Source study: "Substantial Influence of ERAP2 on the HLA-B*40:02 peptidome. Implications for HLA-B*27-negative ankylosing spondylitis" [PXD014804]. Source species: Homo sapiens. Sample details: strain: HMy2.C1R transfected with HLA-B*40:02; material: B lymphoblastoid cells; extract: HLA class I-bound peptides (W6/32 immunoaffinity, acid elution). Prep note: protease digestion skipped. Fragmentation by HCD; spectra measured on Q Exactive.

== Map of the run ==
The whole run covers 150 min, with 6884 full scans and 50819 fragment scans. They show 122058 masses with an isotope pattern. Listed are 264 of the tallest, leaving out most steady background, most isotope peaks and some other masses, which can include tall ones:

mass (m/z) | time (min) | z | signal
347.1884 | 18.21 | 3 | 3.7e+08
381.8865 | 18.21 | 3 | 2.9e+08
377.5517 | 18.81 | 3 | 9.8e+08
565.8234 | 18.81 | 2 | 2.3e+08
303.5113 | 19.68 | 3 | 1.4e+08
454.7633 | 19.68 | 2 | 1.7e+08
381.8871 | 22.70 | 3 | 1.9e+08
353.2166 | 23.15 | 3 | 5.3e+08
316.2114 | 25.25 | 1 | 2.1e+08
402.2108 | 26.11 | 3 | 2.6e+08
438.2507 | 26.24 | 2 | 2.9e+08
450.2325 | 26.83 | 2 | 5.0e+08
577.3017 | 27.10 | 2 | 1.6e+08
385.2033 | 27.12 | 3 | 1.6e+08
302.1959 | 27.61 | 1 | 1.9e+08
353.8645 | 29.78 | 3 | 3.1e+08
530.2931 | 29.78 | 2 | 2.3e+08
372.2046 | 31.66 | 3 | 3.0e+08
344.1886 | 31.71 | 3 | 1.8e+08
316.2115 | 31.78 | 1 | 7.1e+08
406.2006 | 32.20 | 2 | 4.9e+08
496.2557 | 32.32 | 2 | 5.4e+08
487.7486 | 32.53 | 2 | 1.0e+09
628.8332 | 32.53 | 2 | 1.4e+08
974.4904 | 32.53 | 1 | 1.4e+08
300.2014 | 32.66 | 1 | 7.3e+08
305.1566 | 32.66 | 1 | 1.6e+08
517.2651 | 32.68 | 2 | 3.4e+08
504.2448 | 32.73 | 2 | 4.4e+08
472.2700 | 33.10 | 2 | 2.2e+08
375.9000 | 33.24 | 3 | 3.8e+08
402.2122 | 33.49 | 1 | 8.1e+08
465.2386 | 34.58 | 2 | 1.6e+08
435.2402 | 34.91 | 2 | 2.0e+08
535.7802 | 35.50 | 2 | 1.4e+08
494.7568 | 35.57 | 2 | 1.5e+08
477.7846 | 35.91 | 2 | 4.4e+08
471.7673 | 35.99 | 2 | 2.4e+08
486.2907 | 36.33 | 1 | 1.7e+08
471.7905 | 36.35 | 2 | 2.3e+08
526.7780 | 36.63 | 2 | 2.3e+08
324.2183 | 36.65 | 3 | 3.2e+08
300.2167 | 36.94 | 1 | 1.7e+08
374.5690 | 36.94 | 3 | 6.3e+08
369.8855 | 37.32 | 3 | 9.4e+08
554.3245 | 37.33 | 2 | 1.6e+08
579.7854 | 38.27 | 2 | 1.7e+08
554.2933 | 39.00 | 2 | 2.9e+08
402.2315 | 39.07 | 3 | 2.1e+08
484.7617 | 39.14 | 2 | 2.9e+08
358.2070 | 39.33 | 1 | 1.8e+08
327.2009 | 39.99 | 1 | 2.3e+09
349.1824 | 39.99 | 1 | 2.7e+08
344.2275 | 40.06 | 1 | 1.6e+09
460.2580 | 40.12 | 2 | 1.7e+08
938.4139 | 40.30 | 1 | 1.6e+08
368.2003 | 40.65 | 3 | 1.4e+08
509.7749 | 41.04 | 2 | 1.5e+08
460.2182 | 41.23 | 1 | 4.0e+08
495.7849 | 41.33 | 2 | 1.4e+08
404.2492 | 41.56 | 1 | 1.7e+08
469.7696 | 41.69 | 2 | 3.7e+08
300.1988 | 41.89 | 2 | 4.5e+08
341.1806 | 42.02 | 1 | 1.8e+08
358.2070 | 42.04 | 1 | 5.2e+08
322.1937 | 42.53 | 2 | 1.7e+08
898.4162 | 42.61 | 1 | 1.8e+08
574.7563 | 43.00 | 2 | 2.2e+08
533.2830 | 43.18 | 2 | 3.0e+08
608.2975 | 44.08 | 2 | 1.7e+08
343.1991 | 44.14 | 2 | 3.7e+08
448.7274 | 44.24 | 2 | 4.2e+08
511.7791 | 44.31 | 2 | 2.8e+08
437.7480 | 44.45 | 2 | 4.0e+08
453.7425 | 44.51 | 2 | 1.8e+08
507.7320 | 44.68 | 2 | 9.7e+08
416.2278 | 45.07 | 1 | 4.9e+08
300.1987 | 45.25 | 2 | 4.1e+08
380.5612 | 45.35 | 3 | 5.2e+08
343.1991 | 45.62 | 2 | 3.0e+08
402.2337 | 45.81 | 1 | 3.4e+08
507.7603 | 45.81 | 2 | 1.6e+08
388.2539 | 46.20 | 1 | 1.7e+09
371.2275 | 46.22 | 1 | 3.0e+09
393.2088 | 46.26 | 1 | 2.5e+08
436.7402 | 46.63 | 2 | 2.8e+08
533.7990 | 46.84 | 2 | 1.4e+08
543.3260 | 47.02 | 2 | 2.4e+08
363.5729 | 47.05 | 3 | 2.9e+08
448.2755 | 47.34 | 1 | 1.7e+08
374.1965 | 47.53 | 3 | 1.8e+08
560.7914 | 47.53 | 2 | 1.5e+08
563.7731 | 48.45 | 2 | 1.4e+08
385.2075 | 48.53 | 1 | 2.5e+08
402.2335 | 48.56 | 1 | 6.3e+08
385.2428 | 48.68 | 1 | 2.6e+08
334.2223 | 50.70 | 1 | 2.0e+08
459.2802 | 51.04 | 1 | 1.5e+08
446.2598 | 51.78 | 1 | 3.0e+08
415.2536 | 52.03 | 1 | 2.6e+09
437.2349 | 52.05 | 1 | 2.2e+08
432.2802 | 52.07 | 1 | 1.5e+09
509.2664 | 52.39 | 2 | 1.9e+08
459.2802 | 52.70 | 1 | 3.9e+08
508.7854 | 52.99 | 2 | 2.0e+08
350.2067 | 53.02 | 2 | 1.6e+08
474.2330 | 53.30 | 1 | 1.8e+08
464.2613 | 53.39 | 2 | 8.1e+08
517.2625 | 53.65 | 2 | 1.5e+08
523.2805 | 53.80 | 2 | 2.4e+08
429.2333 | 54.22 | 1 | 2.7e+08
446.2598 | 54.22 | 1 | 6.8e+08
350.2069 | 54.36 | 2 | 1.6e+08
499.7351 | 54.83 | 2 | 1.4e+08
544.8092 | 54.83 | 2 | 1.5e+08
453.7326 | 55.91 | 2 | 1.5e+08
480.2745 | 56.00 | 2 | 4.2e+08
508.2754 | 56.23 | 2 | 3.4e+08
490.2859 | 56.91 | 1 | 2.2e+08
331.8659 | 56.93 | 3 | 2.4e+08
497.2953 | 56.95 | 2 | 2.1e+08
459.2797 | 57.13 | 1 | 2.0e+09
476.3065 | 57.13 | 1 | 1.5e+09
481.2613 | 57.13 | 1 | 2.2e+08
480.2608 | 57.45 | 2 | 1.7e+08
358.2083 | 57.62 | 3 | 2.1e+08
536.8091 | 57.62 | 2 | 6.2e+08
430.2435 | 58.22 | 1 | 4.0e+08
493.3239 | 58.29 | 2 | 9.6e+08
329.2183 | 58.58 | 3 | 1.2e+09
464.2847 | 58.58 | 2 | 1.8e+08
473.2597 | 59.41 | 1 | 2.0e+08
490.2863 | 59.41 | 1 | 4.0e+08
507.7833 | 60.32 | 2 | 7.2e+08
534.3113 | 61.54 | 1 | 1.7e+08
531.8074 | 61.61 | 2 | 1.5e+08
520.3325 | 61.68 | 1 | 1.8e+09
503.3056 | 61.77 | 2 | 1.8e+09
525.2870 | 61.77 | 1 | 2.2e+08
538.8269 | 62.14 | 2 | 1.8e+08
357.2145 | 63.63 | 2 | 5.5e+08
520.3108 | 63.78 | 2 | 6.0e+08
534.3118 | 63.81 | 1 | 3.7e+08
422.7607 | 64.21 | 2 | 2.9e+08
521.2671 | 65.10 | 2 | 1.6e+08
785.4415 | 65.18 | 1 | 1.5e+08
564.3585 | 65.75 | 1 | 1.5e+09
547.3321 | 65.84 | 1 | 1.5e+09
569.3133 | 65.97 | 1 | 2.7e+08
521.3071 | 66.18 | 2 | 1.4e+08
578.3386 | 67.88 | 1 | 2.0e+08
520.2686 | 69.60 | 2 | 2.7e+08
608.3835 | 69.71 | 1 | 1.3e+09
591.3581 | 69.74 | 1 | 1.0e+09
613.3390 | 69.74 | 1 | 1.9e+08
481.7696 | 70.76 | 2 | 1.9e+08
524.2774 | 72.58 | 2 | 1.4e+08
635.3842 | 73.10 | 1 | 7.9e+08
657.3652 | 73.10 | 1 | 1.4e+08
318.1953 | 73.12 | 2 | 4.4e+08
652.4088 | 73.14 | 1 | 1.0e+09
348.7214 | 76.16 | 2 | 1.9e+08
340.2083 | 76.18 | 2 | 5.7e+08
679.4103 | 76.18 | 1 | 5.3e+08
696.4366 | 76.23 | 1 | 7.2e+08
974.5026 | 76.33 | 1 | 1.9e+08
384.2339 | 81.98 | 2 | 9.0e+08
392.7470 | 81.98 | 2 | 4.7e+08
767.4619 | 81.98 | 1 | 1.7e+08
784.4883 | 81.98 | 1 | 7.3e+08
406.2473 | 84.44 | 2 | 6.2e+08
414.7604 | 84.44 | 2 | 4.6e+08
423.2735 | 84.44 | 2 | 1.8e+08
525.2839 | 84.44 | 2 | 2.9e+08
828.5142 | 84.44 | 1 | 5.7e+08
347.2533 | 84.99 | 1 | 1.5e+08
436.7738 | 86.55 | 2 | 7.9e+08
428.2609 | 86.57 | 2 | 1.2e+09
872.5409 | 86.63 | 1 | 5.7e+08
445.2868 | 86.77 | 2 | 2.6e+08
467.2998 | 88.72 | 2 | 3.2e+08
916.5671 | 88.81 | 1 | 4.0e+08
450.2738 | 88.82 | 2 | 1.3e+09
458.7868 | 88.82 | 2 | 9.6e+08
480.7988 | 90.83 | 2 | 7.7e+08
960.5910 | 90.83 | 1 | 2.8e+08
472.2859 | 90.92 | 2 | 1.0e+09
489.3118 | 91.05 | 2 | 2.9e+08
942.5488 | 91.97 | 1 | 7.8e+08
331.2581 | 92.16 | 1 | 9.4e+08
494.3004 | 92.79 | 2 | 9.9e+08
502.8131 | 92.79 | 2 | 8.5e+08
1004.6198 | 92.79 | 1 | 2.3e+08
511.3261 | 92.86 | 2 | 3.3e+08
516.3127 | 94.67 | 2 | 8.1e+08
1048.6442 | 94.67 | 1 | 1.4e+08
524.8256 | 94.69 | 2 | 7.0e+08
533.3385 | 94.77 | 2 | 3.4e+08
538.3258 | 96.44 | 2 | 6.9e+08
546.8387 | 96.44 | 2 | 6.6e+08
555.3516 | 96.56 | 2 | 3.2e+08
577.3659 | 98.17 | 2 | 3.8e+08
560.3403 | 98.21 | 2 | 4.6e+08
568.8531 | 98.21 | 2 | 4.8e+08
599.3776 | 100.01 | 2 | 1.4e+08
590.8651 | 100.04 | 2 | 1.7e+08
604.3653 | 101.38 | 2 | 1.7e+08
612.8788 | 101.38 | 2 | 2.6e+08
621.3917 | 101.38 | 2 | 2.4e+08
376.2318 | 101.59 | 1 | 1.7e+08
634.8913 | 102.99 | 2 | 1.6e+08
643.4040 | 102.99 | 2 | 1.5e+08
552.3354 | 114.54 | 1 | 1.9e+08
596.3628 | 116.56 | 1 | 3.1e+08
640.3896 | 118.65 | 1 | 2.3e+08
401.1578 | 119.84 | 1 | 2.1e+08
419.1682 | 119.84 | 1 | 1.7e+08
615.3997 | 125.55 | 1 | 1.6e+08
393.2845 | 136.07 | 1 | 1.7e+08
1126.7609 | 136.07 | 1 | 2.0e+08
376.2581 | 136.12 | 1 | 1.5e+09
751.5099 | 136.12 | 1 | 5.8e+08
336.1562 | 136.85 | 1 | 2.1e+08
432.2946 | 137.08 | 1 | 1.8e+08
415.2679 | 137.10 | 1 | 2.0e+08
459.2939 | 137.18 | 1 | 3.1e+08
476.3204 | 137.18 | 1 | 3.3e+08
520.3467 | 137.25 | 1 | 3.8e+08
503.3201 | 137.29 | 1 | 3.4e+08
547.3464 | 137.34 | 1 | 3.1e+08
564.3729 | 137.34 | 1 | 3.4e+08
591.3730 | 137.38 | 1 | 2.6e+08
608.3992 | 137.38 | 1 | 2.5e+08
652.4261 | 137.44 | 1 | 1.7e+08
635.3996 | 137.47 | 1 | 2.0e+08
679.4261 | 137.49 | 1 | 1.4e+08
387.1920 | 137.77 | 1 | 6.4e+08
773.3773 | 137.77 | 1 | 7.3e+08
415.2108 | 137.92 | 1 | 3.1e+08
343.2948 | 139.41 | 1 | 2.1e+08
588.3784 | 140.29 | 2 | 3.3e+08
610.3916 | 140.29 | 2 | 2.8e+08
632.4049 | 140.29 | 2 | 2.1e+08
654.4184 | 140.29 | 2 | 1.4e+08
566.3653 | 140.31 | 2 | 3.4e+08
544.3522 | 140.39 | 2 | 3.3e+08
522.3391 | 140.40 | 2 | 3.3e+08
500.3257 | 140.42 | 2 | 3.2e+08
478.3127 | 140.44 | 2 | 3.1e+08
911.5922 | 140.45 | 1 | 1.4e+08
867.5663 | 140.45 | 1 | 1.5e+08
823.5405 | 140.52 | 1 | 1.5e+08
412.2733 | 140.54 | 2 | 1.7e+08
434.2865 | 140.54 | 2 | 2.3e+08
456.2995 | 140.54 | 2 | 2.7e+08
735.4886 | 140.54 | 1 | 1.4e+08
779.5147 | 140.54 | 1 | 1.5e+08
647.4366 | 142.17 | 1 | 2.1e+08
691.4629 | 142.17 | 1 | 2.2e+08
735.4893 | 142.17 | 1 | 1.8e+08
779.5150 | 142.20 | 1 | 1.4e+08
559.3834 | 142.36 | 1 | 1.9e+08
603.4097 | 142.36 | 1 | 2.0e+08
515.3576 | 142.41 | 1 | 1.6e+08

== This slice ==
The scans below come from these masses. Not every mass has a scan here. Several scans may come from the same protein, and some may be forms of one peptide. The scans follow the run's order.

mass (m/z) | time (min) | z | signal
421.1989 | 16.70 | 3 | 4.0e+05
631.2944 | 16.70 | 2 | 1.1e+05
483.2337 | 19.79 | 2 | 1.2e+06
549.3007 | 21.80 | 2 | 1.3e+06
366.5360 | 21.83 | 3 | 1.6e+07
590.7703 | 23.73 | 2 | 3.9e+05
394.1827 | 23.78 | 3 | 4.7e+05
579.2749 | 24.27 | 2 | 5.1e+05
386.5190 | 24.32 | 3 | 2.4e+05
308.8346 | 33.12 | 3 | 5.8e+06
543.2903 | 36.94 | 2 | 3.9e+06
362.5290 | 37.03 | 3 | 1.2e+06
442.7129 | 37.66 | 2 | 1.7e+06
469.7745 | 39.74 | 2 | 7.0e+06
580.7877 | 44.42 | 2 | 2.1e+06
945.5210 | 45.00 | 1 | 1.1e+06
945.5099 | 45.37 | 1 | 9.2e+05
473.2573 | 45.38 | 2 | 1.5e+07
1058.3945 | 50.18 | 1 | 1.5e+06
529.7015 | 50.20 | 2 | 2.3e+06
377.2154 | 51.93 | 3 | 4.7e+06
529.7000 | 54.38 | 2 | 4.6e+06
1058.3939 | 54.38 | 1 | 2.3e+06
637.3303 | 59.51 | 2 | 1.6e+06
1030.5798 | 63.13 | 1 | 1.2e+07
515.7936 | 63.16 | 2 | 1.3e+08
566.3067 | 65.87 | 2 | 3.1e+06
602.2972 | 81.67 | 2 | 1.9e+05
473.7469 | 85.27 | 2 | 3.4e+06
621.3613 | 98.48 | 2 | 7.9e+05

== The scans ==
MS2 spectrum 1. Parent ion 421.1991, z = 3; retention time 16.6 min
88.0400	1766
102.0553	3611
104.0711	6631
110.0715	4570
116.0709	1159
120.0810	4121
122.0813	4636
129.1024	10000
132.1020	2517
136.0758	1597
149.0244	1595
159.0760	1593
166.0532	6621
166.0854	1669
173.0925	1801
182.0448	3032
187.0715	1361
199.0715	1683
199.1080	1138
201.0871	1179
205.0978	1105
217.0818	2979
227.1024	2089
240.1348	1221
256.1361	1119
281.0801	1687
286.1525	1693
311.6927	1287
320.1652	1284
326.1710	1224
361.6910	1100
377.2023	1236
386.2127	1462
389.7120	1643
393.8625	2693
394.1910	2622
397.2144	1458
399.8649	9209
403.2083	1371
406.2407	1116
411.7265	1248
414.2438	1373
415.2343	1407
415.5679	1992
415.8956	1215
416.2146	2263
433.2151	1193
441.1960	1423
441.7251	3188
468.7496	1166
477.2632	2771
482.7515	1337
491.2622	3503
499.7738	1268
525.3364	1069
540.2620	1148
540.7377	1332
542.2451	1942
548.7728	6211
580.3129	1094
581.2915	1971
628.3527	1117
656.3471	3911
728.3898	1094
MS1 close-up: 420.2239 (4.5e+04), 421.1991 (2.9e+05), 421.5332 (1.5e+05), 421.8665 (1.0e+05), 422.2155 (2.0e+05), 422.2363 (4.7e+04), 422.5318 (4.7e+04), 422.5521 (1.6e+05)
Possible identities:
* REKNQPEVDM(ox) | very strong
Protein: Ras suppressor protein 1 (RSU1, Q15404)
Fragment matches: 88.04 -> immonium D, 102.06 -> immonium E, 166.05 -> y1+, 217.08 -> y2-CH4SO+, 256.14 -> b4-NH3++, 281.08 -> y2+, 286.15 -> b2+, 320.17 -> b5-NH3++, 326.17 -> int PEV, 377.20 -> b6++, 399.86 -> prec-CH4SO+++, 414.24 -> b3+, 433.22 -> b7-NH3++, 441.20 -> int PEVD, 441.73 -> b7++, 491.26 -> b8++, 540.26 -> b9-NH3++, 542.25 -> y5-CH4SO+, 548.77 -> b9++, 628.35 -> a5+, 656.35 -> b5+

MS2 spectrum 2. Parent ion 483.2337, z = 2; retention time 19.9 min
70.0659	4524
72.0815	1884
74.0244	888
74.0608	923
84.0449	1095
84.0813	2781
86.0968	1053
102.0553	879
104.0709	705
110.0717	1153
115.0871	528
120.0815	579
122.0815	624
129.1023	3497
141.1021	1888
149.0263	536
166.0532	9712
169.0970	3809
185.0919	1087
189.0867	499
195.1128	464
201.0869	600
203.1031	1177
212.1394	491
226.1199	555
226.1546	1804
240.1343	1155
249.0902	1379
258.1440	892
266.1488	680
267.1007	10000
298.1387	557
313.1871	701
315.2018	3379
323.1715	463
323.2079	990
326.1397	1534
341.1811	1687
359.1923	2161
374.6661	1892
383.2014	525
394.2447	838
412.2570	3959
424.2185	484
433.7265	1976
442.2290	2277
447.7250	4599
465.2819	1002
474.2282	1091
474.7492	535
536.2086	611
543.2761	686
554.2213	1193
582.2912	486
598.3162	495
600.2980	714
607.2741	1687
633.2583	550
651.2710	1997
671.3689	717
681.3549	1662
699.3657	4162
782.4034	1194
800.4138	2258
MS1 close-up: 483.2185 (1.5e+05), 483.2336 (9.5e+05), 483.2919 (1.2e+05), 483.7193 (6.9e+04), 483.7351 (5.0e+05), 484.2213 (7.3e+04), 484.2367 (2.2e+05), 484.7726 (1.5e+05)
Possible identities:
* KETPSGVTM(ox) | very strong
Protein: Zinc finger protein 317 (ZNF317, Q96PQ6)
Fragment matches: 70.07 -> immonium P, 72.08 -> immonium V, 74.06 -> immonium T, 84.04 -> immonium E-H2O, 84.08 -> immonium K-NH3, 102.06 -> immonium E, 166.05 -> y1+, 185.09 -> int PS, 203.10 -> y2-CH4SO+, 240.13 -> b2-H2O+, 249.09 -> y2-H2O+, 258.14 -> b2+, 267.10 -> y2+, 341.18 -> b3-H2O+, 359.19 -> b3+, 442.23 -> int PSGVT, 474.23 -> prec-H2O++, 543.28 -> b5+, 582.29 -> b6-H2O+, 600.30 -> b6+, 607.27 -> y6+, 671.37 -> a7+, 681.35 -> b7-H2O+, 699.37 -> b7+, 782.40 -> b8-H2O+, 800.41 -> b8+

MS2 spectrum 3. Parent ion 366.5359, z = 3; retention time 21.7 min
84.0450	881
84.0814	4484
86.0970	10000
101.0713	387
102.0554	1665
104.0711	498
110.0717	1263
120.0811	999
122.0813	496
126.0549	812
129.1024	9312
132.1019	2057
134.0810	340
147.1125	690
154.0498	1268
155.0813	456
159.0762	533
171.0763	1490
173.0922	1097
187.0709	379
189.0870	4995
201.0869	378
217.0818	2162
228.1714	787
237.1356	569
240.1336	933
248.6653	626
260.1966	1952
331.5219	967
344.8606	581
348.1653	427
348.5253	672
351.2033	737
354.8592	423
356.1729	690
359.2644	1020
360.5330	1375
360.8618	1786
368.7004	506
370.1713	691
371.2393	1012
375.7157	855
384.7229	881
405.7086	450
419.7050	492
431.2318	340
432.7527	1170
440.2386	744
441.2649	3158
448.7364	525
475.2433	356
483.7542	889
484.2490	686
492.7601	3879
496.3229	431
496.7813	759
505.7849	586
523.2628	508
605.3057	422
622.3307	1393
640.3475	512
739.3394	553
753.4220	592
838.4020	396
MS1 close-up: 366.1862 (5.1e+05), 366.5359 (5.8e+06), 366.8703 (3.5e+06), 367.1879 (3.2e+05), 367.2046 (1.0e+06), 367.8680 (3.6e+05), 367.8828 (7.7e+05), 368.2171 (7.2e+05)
Possible identities:
* SEKQEHVKL | very strong
Protein: Dynactin subunit 1 (DCTN1, Q14203)
Fragment matches: 84.05 -> immonium E-H2O, 84.08 -> immonium K-NH3, 86.10 -> immonium L/I, 101.07 -> immonium Q, 102.06 -> immonium E, 110.07 -> immonium H, 132.10 -> y1+, 173.09 -> b3++, 189.09 -> a2+, 217.08 -> b2+, 228.17 -> int VK, 237.14 -> int HV, 248.67 -> y4++, 260.20 -> y2+, 359.26 -> y3+, 360.53 -> prec-H2O+++, 360.86 -> prec-NH3+++, 368.70 -> y6-NH3++, 370.17 -> b6++, 419.71 -> b7++, 432.75 -> y7-NH3++, 441.26 -> y7++, 475.24 -> b8-NH3++, 483.75 -> b8++, 496.32 -> y4+, 496.78 -> y8-H2O++, 505.78 -> y8++, 523.26 -> int KQEH, 739.34 -> b6+, 753.42 -> y6+, 838.40 -> b7+

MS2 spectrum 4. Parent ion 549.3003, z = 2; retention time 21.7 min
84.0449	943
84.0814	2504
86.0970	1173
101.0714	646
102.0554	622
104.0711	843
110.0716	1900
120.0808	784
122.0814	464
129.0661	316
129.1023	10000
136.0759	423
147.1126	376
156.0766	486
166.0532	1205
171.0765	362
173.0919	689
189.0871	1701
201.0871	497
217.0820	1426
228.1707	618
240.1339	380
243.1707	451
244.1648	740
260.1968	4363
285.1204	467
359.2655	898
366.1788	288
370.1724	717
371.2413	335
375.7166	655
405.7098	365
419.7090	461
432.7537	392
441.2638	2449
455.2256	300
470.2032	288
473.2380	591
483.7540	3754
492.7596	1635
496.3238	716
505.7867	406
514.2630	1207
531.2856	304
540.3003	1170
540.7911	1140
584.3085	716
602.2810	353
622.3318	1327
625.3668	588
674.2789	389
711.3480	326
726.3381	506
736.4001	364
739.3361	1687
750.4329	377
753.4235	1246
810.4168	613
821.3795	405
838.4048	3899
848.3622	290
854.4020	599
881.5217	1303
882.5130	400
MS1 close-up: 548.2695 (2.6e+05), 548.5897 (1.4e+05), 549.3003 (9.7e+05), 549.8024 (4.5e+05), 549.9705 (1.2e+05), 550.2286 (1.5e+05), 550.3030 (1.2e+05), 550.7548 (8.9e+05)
The same neutral mass as scan 3, in a different charge state and at about the same time. Shared peaks include that scan's b7++, b8++, y2+, y3+, y4+, y6+, y7++ and y8++.
Possible identities:
* SEKQEHVKL | very strong
Protein: Dynactin subunit 1 (DCTN1, Q14203)
Fragment matches: 84.04 -> immonium E-H2O, 84.08 -> immonium K-NH3, 86.10 -> immonium L/I, 101.07 -> immonium Q, 102.06 -> immonium E, 110.07 -> immonium H, 189.09 -> a2+, 217.08 -> b2+, 228.17 -> int VK, 243.17 -> y2-NH3+, 260.20 -> y2+, 359.27 -> y3+, 366.18 -> int EHV, 370.17 -> b6++, 419.71 -> b7++, 432.75 -> y7-NH3++, 441.26 -> y7++, 455.23 -> b4-H2O+, 473.24 -> b4+, 483.75 -> b8++, 496.32 -> y4+, 505.79 -> y8++, 540.30 -> prec-H2O++, 540.79 -> prec-NH3++, 602.28 -> b5+, 625.37 -> y5+, 736.40 -> y6-NH3+, 739.34 -> b6+, 753.42 -> y6+, 821.38 -> b7-NH3+, 838.40 -> b7+, 881.52 -> y7+

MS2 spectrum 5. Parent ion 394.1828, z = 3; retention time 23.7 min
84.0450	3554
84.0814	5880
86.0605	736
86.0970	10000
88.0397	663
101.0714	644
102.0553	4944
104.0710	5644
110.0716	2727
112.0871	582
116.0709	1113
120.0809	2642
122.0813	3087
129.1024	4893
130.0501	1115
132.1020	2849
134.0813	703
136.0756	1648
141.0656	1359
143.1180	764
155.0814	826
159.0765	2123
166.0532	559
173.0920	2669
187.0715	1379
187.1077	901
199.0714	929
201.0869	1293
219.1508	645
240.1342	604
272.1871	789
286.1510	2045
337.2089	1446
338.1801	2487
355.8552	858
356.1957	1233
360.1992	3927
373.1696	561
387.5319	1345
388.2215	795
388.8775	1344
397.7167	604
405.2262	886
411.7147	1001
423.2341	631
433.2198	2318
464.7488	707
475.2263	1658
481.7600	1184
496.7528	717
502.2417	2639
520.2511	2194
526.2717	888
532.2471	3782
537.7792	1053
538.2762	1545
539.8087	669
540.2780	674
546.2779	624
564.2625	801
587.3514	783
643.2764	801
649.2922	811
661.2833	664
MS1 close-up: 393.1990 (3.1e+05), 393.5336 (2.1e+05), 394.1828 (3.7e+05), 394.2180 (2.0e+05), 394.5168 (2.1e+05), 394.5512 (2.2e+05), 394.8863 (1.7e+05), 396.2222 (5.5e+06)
Possible identities:
* REFSEGDGRGA | very strong
Protein: pre-mRNA 3' end processing protein WDR33 (WDR33, Q9C0J8)
Fragment matches: 84.05 -> immonium E-H2O, 88.04 -> immonium D, 102.06 -> immonium E, 112.09 -> immonium R-NH3, 120.08 -> immonium F, 286.15 -> b2+, 360.20 -> y4+, 405.23 -> a3+, 433.22 -> b3+, 475.23 -> y5+, 502.24 -> b4-H2O+, 520.25 -> b4+, 532.25 -> y6+, 643.28 -> y7-H2O+, 649.29 -> b5+, 661.28 -> y7+

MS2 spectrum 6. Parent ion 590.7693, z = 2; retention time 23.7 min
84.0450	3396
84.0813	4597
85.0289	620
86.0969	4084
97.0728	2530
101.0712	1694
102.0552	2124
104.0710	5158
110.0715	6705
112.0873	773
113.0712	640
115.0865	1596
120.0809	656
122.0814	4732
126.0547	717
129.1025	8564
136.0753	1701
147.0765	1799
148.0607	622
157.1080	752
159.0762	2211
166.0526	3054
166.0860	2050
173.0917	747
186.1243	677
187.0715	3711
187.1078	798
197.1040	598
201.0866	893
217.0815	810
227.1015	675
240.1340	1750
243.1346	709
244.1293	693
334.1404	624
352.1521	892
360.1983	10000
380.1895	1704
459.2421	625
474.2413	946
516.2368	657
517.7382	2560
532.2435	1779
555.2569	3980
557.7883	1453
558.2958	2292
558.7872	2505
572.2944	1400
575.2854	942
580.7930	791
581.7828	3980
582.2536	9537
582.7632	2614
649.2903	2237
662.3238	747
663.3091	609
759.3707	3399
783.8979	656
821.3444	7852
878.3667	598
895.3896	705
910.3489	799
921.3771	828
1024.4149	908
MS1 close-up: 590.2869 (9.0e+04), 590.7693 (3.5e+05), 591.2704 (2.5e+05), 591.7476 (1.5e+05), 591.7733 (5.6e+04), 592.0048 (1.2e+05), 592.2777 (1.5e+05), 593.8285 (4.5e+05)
Same neutral mass as scan 5, in a different charge state and at about the same time. Shared peaks include that scan's b5+, y4+ and y6+.
Possible identities:
* REFSEGDGRGA | very strong
Protein: pre-mRNA 3' end processing protein WDR33 (WDR33, Q9C0J8)
Fragment matches: 84.05 -> immonium E-H2O, 102.06 -> immonium E, 112.09 -> immonium R-NH3, 120.08 -> immonium F, 147.08 -> y2+, 360.20 -> y4+, 517.74 -> b9++, 532.24 -> y6+, 582.25 -> prec-NH3++, 649.29 -> b5+, 821.34 -> b7+, 878.37 -> b8+, 895.39 -> y9+, 1024.41 -> y10+

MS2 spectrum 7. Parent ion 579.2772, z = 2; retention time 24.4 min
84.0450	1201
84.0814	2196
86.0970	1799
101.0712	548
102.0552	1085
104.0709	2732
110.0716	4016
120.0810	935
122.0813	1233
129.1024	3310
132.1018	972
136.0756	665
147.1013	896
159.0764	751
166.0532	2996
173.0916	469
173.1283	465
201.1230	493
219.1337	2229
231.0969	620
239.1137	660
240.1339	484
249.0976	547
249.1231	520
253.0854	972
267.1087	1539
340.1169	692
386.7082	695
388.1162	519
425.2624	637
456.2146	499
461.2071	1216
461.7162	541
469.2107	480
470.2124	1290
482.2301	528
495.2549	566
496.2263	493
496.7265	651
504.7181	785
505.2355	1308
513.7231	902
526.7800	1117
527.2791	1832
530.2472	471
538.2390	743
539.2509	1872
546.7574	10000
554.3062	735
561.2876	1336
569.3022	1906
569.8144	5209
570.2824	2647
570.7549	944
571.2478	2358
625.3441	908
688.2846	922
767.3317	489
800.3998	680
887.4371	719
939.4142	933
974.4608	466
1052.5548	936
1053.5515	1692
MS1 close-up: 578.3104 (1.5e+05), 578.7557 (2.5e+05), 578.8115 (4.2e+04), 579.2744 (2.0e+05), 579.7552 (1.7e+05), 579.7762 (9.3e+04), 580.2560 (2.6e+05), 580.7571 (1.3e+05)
Possible identities:
* HEKDQETASL | strong
Protein: RNA-binding protein 41 (RBM41, Q96IZ5)
Fragment matches: 84.05 -> immonium E-H2O, 84.08 -> immonium K-NH3, 86.10 -> immonium L/I, 101.07 -> immonium Q, 102.06 -> immonium E, 110.07 -> immonium H, 132.10 -> y1+, 201.12 -> y2-H2O+, 219.13 -> y2+, 239.11 -> a2+, 249.10 -> b2-H2O+, 267.11 -> b2+, 461.21 -> b8-H2O++, 470.21 -> b8++, 504.72 -> b9-H2O++, 513.72 -> b9++, 767.33 -> b6+, 939.41 -> b8+

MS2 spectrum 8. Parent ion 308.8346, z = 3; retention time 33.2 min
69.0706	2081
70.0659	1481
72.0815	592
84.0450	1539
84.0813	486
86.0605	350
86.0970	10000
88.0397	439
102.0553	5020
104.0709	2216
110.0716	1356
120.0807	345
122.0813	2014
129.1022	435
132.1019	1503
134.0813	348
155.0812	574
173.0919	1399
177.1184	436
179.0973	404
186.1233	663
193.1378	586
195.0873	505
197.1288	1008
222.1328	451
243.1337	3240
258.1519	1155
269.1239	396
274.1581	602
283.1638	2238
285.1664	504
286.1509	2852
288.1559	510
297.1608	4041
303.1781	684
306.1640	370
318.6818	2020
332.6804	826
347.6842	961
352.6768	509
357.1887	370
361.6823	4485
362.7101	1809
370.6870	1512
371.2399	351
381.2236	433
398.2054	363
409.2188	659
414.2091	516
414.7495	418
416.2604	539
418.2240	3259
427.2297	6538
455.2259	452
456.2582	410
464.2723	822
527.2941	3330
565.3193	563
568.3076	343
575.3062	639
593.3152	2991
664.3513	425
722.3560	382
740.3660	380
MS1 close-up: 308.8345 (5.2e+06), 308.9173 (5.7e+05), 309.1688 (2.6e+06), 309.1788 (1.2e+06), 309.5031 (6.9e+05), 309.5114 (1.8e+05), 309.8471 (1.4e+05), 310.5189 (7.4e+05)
Possible identities:
* AERLGHEL | very strong
Protein: Nuclear mitotic apparatus protein 1 (NUMA1, Q14980)
Fragment matches: 84.05 -> immonium E-H2O, 86.10 -> immonium L/I, 102.06 -> immonium E, 110.07 -> immonium H, 132.10 -> y1+, 173.09 -> a2+, 179.10 -> b3++, 243.13 -> y2-H2O+, 332.68 -> b6++, 357.19 -> b3+, 362.71 -> y6++, 398.21 -> y3+, 418.22 -> y7-H2O++, 427.23 -> y7++, 455.23 -> y4+, 456.26 -> int ERLG, 464.27 -> int RLGH, 527.29 -> b5+, 568.31 -> y5+, 664.35 -> b6+

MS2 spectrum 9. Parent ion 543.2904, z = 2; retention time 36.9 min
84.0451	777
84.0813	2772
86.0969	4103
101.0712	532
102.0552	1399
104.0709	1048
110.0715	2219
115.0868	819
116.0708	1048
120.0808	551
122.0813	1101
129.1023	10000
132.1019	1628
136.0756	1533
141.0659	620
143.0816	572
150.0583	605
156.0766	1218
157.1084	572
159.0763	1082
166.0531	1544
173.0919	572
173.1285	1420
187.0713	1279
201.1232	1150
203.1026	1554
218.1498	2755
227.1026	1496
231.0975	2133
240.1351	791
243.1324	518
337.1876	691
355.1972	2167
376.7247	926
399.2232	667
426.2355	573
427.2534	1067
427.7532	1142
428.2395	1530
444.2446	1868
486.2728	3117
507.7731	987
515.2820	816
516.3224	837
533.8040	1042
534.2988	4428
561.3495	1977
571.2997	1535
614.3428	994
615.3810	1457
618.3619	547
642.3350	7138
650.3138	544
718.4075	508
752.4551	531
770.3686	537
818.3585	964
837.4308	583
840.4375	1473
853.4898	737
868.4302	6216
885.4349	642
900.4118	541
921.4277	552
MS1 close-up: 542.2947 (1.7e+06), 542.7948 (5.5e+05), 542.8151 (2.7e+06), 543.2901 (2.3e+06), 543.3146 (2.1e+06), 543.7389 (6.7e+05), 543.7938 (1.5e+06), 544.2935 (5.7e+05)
Possible identities:
* REWVAPEKA | very strong
Protein: Protein arginine N-methyltransferase 5 (PRMT5, O14744)
Fragment matches: 84.05 -> immonium E-H2O, 84.08 -> immonium K-NH3, 102.06 -> immonium E, 201.12 -> y2-NH3+, 218.15 -> y2+, 337.19 -> int PEK-H2O, 355.20 -> int PEK, 426.24 -> y4-H2O+, 444.24 -> y4+, 515.28 -> y5+, 571.30 -> b4+, 614.34 -> a5+, 642.34 -> b5+, 840.44 -> a7+, 868.43 -> b7+

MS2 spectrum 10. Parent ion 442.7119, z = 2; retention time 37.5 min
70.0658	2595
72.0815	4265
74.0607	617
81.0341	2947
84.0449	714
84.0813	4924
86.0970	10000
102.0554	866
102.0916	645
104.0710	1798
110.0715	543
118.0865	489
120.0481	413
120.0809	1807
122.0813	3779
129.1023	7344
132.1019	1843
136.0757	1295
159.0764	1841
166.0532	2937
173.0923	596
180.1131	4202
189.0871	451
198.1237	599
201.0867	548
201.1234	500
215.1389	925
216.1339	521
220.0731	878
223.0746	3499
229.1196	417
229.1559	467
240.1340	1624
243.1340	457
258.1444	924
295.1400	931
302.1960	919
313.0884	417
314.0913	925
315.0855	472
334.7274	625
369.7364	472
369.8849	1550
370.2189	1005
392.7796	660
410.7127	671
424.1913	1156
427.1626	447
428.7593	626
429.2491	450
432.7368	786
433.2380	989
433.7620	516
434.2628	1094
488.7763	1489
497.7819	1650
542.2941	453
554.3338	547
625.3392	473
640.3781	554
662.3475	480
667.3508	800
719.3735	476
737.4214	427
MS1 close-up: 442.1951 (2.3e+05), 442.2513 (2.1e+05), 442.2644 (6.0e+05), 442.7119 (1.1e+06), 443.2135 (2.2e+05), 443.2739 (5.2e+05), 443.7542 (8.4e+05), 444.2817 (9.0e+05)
Possible identities:
* KETVGFGM(ox) | very strong
Protein: Ragulator complex protein LAMTOR2 (LAMTOR2, Q9Y2Q5)
Fragment matches: 72.08 -> immonium V, 74.06 -> immonium T, 84.04 -> immonium E-H2O, 84.08 -> immonium K-NH3, 102.06 -> immonium E, 120.08 -> immonium F, 159.08 -> y2-CH4SO+, 166.05 -> y1+, 223.07 -> y2+, 240.13 -> b2-H2O+, 258.14 -> b2+, 410.71 -> prec-CH4SO++, 427.16 -> y4+, 662.35 -> b6+, 719.37 -> b7+

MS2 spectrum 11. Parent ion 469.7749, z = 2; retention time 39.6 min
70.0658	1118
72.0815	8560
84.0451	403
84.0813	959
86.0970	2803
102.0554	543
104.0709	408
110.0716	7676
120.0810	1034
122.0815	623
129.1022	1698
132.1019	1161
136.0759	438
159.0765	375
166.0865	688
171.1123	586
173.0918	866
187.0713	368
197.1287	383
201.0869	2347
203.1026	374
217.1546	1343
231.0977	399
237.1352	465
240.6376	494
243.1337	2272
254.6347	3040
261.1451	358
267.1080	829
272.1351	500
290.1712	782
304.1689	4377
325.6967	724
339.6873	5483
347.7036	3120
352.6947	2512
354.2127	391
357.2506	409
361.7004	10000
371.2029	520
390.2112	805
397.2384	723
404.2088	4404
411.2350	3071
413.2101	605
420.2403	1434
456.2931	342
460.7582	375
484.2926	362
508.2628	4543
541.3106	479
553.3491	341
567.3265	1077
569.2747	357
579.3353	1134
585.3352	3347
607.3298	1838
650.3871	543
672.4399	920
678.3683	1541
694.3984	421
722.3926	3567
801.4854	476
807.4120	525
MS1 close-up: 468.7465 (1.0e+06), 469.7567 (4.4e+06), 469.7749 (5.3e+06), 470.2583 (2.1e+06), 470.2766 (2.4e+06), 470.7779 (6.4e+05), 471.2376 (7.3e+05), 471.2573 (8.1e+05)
Possible identities:
* RDVITHVV | strong
Protein: Peptidylprolyl isomerase domain and WD repeat-containing protein 1 (PPWD1, Q96BP3)
Fragment matches: 72.08 -> immonium V, 86.10 -> immonium L/I, 110.07 -> immonium H, 217.15 -> y2+, 237.14 -> int HV, 272.14 -> b2+, 352.69 -> b6-H2O++, 354.21 -> y3+, 361.70 -> b6++, 371.20 -> b3+, 411.24 -> b7++, 456.29 -> a4+, 484.29 -> b4+, 567.33 -> b5-H2O+, 585.34 -> b5+, 694.40 -> a6+, 722.39 -> b6+

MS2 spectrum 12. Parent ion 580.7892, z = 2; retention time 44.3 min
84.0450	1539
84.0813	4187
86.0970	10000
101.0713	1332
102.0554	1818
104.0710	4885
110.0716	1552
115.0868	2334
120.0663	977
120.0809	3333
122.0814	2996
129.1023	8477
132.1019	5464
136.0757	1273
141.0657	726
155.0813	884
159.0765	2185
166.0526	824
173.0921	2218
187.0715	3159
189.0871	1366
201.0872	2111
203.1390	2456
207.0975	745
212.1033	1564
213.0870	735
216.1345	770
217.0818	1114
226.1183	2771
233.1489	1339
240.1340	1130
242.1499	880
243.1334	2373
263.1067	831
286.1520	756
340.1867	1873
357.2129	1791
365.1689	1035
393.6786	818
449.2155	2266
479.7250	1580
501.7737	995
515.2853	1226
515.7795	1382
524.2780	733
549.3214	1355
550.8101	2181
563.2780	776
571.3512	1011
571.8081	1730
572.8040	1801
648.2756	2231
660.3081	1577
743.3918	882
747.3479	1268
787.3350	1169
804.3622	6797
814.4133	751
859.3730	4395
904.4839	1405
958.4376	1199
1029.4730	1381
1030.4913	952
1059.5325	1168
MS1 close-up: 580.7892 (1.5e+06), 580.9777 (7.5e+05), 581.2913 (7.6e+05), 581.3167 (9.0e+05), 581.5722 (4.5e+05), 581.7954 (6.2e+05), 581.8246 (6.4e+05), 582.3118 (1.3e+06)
Possible identities:
* REYPNSGPQL | very strong
Protein: E3 ubiquitin-protein ligase SHPRH (SHPRH, Q149N8)
Fragment matches: 84.05 -> immonium E-H2O, 86.10 -> immonium L/I, 101.07 -> immonium Q, 102.06 -> immonium E, 132.10 -> y1+, 136.08 -> immonium Y, 242.15 -> y2-H2O+, 243.13 -> y2-NH3+, 286.15 -> b2+, 340.19 -> y3-NH3+, 357.21 -> y3+, 365.17 -> b6-H2O++, 393.68 -> b7-H2O++, 449.22 -> b3+, 660.31 -> b5+, 747.35 -> b6+, 787.34 -> b7-NH3+, 804.36 -> b7+, 1029.47 -> b9+

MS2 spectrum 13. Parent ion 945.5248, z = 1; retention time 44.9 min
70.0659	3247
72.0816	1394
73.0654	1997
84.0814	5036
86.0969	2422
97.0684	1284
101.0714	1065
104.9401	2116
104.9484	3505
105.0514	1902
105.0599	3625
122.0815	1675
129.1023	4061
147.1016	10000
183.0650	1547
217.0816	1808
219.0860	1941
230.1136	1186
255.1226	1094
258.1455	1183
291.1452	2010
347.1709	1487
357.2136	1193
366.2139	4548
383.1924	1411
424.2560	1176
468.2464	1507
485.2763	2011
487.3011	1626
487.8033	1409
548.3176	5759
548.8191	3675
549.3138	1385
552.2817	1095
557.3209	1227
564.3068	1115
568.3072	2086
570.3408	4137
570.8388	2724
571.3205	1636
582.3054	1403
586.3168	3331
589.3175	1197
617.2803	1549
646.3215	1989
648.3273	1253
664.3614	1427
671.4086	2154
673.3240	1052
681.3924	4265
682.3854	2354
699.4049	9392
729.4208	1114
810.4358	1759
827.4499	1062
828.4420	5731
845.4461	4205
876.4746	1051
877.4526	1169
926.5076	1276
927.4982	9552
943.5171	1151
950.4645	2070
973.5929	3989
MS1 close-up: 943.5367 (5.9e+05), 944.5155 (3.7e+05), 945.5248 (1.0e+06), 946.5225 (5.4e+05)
Possible identities:
* KEVQTIEV | very strong
Protein: THO complex subunit 6 (THOC6, Q86W42)
Fragment matches: 72.08 -> immonium V, 84.08 -> immonium K-NH3, 86.10 -> immonium L/I, 101.07 -> immonium Q, 258.15 -> b2+, 357.21 -> b3+, 468.25 -> b4-NH3+, 485.28 -> b4+, 568.31 -> b5-H2O+, 586.32 -> b5+, 589.32 -> y5+, 671.41 -> a6+, 681.39 -> b6-H2O+, 682.39 -> b6-NH3+, 699.40 -> b6+, 810.44 -> b7-H2O+, 828.44 -> b7+, 927.50 -> prec-H2O+

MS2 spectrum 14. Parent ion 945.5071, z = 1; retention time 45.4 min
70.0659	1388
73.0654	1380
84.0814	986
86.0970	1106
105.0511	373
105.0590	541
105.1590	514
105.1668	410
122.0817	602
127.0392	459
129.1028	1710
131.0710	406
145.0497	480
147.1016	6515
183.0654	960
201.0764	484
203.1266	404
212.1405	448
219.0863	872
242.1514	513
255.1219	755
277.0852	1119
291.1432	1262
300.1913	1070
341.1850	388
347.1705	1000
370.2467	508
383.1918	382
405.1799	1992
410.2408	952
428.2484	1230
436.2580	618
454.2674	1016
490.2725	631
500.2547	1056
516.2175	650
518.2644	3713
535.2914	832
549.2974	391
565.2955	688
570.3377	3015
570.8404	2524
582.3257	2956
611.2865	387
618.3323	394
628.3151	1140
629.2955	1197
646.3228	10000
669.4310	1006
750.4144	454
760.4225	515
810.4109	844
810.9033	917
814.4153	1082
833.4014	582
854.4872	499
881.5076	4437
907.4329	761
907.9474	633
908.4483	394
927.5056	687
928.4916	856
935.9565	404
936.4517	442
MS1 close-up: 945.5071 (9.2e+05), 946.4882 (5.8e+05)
Possible identities:
* M(ox)EKIQPAL | very strong
Protein: Prefoldin subunit 5 (PFDN5, Q99471)
Fragment matches: 70.07 -> immonium P, 84.08 -> immonium K-NH3, 86.10 -> immonium L/I, 277.09 -> b2+, 300.19 -> y3+, 370.25 -> int KIQ, 405.18 -> b3+, 410.24 -> y4-H2O+, 428.25 -> y4+, 454.27 -> b4-CH4SO+, 490.27 -> a4+, 500.25 -> b4-H2O+, 518.26 -> b4+, 582.33 -> b5-CH4SO+, 618.33 -> a5+, 628.32 -> b5-H2O+, 629.30 -> b5-NH3+, 646.32 -> b5+, 669.43 -> y6+, 750.41 -> b7-CH4SO+, 814.42 -> b7+, 881.51 -> prec-CH4SO+

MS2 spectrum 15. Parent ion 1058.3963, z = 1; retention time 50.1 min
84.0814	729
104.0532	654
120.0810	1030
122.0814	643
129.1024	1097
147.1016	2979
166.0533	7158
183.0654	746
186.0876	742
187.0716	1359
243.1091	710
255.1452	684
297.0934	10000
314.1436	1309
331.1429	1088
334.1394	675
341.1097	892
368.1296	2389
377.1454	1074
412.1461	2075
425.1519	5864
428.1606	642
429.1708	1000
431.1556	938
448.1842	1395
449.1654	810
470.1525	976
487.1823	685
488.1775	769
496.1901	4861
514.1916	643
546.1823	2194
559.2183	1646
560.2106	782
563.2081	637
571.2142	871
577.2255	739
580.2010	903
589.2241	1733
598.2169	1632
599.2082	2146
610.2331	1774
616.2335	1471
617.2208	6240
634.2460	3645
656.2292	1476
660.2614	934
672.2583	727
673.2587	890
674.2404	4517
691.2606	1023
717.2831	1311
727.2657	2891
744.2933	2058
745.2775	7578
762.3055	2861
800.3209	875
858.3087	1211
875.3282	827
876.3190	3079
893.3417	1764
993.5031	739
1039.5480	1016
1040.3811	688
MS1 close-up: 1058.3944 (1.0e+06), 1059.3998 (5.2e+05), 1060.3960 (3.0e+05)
Possible identities:
* GEFDNAGAMM(ox) | very strong
Protein: Serine/threonine-protein phosphatase PP1-alpha catalytic subunit (PPP1CA, P62136) (or a close relative)
Fragment matches: 104.05 -> immonium M, 120.08 -> immonium F, 166.05 -> y1+, 186.09 -> int NA, 187.07 -> b2+, 243.11 -> int NAG, 297.09 -> y2+, 314.14 -> int NAGA, 331.14 -> int AGAM, 334.14 -> b3+, 368.13 -> y3+, 377.15 -> int FDN, 425.15 -> y4+, 448.18 -> int FDNA, 449.17 -> b4+, 496.19 -> y5+, 546.18 -> b5-NH3+, 563.21 -> b5+, 610.23 -> y6+, 616.23 -> b6-H2O+, 617.22 -> b6-NH3+, 634.25 -> b6+, 673.26 -> b7-H2O+, 674.24 -> b7-NH3+, 691.26 -> b7+, 744.29 -> b8-H2O+, 745.28 -> b8-NH3+, 762.31 -> b8+, 875.33 -> b9-H2O+, 876.32 -> b9-NH3+, 893.34 -> b9+, 1040.38 -> prec-H2O+

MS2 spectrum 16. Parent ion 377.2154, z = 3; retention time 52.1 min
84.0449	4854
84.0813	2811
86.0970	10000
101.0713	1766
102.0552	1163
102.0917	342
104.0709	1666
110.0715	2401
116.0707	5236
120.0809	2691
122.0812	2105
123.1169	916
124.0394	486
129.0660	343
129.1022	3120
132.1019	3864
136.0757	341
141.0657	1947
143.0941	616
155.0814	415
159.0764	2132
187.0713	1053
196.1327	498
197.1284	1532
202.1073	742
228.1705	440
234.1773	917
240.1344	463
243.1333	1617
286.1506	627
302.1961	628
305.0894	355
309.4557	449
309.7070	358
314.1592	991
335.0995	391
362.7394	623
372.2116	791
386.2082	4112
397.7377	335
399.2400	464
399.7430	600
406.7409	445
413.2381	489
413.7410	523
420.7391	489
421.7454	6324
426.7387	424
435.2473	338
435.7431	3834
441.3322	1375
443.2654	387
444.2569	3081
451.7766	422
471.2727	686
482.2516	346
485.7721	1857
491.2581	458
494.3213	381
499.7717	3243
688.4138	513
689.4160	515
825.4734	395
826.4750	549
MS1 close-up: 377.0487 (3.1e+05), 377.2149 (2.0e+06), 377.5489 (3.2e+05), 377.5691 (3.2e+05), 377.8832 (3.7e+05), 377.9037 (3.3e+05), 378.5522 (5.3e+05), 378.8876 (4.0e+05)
Possible identities:
* RERELSVQL | very strong
Protein: Ribonucleoprotein PTB-binding 1 (RAVER1, Q8IY67)
Fragment matches: 84.04 -> immonium E-H2O, 86.10 -> immonium L/I, 101.07 -> immonium Q, 102.06 -> immonium E, 132.10 -> y1+, 243.13 -> y2-NH3+, 286.15 -> b2+, 386.21 -> b6++, 413.74 -> y7-H2O++, 426.74 -> b7-H2O++, 435.74 -> b7++, 491.26 -> b8-NH3++, 499.77 -> b8++, 826.48 -> y7-H2O+

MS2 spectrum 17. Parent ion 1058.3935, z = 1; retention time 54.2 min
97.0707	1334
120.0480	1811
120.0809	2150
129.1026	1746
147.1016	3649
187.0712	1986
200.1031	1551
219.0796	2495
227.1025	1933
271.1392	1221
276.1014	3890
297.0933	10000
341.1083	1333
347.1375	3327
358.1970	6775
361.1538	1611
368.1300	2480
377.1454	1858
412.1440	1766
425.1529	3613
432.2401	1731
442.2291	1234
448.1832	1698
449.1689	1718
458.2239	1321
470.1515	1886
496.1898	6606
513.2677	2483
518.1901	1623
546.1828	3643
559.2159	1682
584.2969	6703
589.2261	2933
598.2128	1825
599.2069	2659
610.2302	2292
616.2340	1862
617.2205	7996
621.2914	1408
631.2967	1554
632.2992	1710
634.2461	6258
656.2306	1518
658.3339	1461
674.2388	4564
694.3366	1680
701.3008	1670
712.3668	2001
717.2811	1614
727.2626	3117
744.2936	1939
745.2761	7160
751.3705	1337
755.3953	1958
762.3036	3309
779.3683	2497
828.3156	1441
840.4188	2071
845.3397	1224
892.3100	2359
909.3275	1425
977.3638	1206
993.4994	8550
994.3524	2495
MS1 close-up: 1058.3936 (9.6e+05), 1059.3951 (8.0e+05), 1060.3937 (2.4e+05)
The same precursor as scan 15, but 4 min later. A modification may sit on another residue here, which would move the fragments between the two sites. The peaks in common include scan 15's b4+, b6+, b8+, y2+, y3+, y4+, y5+ and y6+.
Possible identities:
* GEFDNAGAM(ox)M | weak
* GEFDNAGAMM(ox) | weak
The peaks do not settle the modification site.
Protein: Serine/threonine-protein phosphatase PP1-alpha catalytic subunit (PPP1CA, P62136) (or a close relative)
Fragment matches (best match): 120.08 -> immonium F, 187.07 -> b2+, 200.10 -> int AGA, 219.08 -> int AM(ox), 276.10 -> int GAM(ox), 297.09 -> y2+, 347.14 -> int AGAM(ox), 361.15 -> y4-CH4SO+, 368.13 -> y3+, 377.15 -> int FDN, 425.15 -> y4+, 448.18 -> int FDNA, 449.17 -> b4+, 496.19 -> y5+, 546.18 -> b5-NH3+, 610.23 -> y6+, 616.23 -> b6-H2O+, 617.22 -> b6-NH3+, 634.25 -> b6+, 674.24 -> b7-NH3+, 744.29 -> b8-H2O+, 745.28 -> b8-NH3+, 762.30 -> b8+, 845.34 -> b9-CH4SO+, 892.31 -> b9-NH3+

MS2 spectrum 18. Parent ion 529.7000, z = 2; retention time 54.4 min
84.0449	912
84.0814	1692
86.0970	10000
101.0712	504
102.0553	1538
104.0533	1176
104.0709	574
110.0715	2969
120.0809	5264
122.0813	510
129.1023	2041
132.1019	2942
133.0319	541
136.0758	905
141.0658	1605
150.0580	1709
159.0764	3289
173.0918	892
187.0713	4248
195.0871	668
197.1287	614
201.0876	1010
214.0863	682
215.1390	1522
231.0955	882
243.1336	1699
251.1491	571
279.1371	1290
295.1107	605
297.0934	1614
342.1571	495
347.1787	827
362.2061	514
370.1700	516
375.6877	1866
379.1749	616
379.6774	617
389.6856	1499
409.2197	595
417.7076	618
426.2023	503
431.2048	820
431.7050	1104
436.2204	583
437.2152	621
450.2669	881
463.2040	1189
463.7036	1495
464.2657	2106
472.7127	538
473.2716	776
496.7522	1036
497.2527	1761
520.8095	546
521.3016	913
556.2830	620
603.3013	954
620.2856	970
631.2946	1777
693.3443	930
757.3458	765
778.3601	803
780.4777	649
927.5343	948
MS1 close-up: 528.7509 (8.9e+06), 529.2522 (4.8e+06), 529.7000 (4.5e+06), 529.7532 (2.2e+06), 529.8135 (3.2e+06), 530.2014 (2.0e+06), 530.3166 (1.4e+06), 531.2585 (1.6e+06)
Possible identities:
* GEFDNAGAM(ox)M | strong
Protein: Serine/threonine-protein phosphatase PP1-alpha catalytic subunit (PPP1CA, P62136) (or a close relative)
Fragment matches: 84.04 -> immonium E-H2O, 102.06 -> immonium E, 104.05 -> immonium M, 120.08 -> immonium F, 150.06 -> y1+, 159.08 -> a2+, 187.07 -> b2+, 297.09 -> y2+
Another precursor seems to contribute: GELHGHFM(ox)L [z=2] - 132.10 -> y1+, 279.14 -> y2+, 426.20 -> y3+, 437.22 -> b4+, 620.29 -> y5+, 631.29 -> b6+, 757.35 -> y6+, 778.36 -> b7+

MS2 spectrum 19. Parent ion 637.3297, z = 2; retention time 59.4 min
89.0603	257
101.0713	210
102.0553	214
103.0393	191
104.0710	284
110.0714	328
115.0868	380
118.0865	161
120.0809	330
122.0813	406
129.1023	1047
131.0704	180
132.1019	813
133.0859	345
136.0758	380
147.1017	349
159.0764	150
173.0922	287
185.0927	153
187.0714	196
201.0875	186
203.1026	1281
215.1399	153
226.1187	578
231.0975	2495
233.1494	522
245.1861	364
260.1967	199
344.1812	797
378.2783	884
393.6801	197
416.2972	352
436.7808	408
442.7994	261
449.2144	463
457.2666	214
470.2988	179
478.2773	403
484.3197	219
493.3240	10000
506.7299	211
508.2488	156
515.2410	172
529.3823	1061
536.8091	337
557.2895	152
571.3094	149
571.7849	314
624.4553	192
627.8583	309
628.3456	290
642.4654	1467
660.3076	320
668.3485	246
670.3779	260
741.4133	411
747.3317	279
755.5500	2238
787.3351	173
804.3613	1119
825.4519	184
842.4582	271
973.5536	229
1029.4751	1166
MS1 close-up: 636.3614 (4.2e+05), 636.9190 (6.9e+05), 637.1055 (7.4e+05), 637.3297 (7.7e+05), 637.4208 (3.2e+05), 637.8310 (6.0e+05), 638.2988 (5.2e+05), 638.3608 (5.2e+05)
Relative to scan 12, the neutral mass is about 113.08 Da heavier. Recurring here: that scan's b3+, b5+, b6+, b7+, b9+ and y1+. Moved by the same mass: that scan's y3+ to 470.30 (y4+ here).
Possible identities:
* REYPNSGPQLL | very strong
Protein: E3 ubiquitin-protein ligase SHPRH (SHPRH, Q149N8)
Fragment matches: 101.07 -> immonium Q, 102.06 -> immonium E, 132.10 -> y1+, 136.08 -> immonium Y, 245.19 -> y2+, 393.68 -> b7-H2O++, 449.21 -> b3+, 470.30 -> y4+, 506.73 -> b9-NH3++, 515.24 -> b9++, 571.78 -> b10++, 660.31 -> b5+, 747.33 -> b6+, 787.34 -> b7-NH3+, 804.36 -> b7+, 825.45 -> y8+, 1029.48 -> b9+

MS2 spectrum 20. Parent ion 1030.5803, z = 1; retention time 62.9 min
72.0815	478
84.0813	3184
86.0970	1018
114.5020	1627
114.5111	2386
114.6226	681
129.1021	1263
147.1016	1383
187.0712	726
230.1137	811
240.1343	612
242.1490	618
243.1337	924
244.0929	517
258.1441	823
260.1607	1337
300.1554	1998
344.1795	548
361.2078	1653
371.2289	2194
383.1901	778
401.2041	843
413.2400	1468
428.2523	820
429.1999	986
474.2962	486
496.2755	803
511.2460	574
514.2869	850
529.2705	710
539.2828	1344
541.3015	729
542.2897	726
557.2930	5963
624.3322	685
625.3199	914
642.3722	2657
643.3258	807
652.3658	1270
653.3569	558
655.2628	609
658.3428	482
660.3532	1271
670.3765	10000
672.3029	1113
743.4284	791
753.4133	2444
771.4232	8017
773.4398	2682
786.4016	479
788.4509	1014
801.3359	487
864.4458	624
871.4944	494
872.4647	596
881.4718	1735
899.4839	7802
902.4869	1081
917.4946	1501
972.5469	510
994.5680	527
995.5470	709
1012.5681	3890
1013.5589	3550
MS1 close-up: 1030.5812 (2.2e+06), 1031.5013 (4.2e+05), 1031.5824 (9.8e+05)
Possible identities:
* KEIGELTQL | very strong
Protein: Ras suppressor protein 1 (RSU1, Q15404)
Fragment matches: 84.08 -> immonium K-NH3, 86.10 -> immonium L/I, 187.07 -> int GE, 230.11 -> int TQ, 242.15 -> y2-H2O+, 243.13 -> int EI, 258.14 -> b2+, 260.16 -> y2+, 300.16 -> int EIG, 344.18 -> int ELT, 361.21 -> y3+, 371.23 -> b3+, 401.20 -> int GELT, 413.24 -> int IGEL, 428.25 -> b4+, 429.20 -> int EIGE, 474.30 -> y4+, 539.28 -> b5-H2O+, 557.29 -> b5+, 643.33 -> y6-NH3+, 652.37 -> b6-H2O+, 653.36 -> b6-NH3+, 660.35 -> y6+, 670.38 -> b6+, 743.43 -> a7+, 753.41 -> b7-H2O+, 771.42 -> b7+, 773.44 -> y7+, 871.49 -> a8+, 881.47 -> b8-H2O+, 899.48 -> b8+, 902.49 -> y8+, 1012.57 -> prec-H2O+, 1013.56 -> prec-NH3+

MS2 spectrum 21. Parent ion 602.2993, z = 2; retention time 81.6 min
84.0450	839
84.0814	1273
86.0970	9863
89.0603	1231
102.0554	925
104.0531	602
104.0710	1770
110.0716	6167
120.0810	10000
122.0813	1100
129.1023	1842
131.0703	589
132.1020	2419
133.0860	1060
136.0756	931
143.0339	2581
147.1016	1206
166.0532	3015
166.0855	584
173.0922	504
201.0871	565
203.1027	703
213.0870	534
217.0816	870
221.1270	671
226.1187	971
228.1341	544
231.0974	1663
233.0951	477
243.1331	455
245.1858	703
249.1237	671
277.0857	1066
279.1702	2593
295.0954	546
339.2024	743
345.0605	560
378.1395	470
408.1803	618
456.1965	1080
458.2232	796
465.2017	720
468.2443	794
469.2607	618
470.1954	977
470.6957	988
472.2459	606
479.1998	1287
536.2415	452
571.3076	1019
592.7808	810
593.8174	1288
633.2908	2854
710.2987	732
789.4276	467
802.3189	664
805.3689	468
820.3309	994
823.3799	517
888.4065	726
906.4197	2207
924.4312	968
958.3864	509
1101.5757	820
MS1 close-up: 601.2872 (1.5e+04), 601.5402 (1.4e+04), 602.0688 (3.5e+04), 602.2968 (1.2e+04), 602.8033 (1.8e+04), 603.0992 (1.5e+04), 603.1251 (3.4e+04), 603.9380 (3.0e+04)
Possible identities:
* TELNLPQLEM(ox) | very strong
Protein: Prefoldin subunit 5 (PFDN5, Q99471)
Fragment matches: 84.05 -> immonium E-H2O, 86.10 -> immonium L/I, 102.06 -> immonium E, 104.05 -> immonium M, 166.05 -> y1+, 203.10 -> a2+, 213.09 -> b2-H2O+, 231.10 -> b2+, 277.09 -> y2-H2O+, 295.10 -> y2+, 339.20 -> int LPQ, 408.18 -> y3+, 458.22 -> b4+, 468.24 -> int PQLE, 536.24 -> y4+, 571.31 -> b5+, 633.29 -> y5+

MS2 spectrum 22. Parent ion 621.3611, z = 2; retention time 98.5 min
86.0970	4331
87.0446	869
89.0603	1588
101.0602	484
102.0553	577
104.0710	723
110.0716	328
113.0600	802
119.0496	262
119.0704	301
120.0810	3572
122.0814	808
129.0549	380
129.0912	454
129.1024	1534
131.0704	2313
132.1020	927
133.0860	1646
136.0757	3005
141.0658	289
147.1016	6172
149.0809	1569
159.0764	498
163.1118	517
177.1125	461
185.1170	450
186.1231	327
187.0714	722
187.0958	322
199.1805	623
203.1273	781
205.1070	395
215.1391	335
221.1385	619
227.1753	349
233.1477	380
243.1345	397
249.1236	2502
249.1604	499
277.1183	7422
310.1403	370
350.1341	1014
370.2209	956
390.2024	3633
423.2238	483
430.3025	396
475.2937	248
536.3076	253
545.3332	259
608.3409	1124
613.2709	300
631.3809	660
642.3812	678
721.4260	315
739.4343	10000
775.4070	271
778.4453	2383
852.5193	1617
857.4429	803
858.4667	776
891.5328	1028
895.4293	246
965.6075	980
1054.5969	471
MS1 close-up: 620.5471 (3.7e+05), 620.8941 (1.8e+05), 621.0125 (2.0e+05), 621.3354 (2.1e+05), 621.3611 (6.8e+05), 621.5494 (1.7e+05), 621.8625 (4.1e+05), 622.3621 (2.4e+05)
Possible identities:
* FEILPPDIGKL | very strong
Protein: Ras suppressor protein 1 (RSU1, Q15404)
Fragment matches: 86.10 -> immonium L/I, 102.06 -> immonium E, 120.08 -> immonium F, 132.10 -> y1+, 186.12 -> int GK, 199.18 -> int IL-CO, 215.14 -> int EI-CO, 227.18 -> int IL, 243.13 -> int EI, 249.12 -> a2+, 277.12 -> b2+, 310.14 -> int PPD, 370.22 -> y7++, 390.20 -> b3+, 423.22 -> int LPPD, 430.30 -> y4+, 545.33 -> y5+, 608.34 -> int PPDIGK, 642.38 -> y6+, 721.43 -> y7-H2O+, 739.43 -> y7+, 852.52 -> y8+, 965.61 -> y9+

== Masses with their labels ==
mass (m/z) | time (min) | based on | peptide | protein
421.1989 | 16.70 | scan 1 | REKNQPEVDM(ox) | RSU1
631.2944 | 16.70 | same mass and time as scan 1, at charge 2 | REKNQPEVDM(ox) | RSU1
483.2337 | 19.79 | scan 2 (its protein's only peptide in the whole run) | KETPSGVTM(ox) | ZNF317 (rests on one peptide)
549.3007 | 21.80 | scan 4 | SEKQEHVKL | DCTN1
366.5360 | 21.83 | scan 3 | SEKQEHVKL | DCTN1
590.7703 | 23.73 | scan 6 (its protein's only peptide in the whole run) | REFSEGDGRGA | WDR33 (rests on one peptide)
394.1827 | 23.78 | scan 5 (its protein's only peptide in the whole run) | REFSEGDGRGA | WDR33 (rests on one peptide)
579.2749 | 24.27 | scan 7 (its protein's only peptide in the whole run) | HEKDQETASL | RBM41 (rests on one peptide)
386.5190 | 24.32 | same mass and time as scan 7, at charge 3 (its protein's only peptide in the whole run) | HEKDQETASL | RBM41 (rests on one peptide)
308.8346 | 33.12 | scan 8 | AERLGHEL | NUMA1
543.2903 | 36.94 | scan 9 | REWVAPEKA | PRMT5
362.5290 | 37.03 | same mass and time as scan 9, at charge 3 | REWVAPEKA | PRMT5
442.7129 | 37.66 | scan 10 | KETVGFGM(ox) | LAMTOR2
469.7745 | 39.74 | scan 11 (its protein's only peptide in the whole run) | RDVITHVV | PPWD1 (rests on one peptide)
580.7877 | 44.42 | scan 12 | REYPNSGPQL | SHPRH
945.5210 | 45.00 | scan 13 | KEVQTIEV | THOC6
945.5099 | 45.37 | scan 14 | M(ox)EKIQPAL | PFDN5
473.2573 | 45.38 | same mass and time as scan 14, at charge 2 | M(ox)EKIQPAL | PFDN5
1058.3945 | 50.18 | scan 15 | GEFDNAGAMM(ox) | PPP1CA (or a close relative)
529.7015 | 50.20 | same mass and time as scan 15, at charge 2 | GEFDNAGAMM(ox) | PPP1CA (or a close relative)
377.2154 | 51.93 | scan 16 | RERELSVQL | RAVER1
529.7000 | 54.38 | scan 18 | GEFDNAGAM(ox)M | PPP1CA (or a close relative)
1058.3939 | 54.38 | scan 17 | GEFDNAGAM(ox)M (site uncertain) | PPP1CA (or a close relative)
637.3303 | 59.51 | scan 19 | REYPNSGPQLL | SHPRH
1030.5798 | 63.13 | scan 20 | KEIGELTQL | RSU1
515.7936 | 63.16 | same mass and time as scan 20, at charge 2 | KEIGELTQL | RSU1
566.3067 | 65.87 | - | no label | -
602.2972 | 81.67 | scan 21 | TELNLPQLEM(ox) | PFDN5
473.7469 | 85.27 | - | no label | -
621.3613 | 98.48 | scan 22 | FEILPPDIGKL | RSU1

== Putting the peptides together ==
- Scans 1, 20 and 22: 3 peptides of Ras suppressor protein 1 (RSU1, Q15404). These scans cover residues 13-22, 146-156 and 174-182 of its 277 residues.
- Scans 12 and 19: 2 peptides of E3 ubiquitin-protein ligase SHPRH (SHPRH, Q149N8). These scans cover residues 357-367 of its 1683 residues.
- Scans 14 and 21: 2 peptides of Prefoldin subunit 5 (PFDN5, Q99471). These scans cover residues 8-17 and 114-121 of its 154 residues.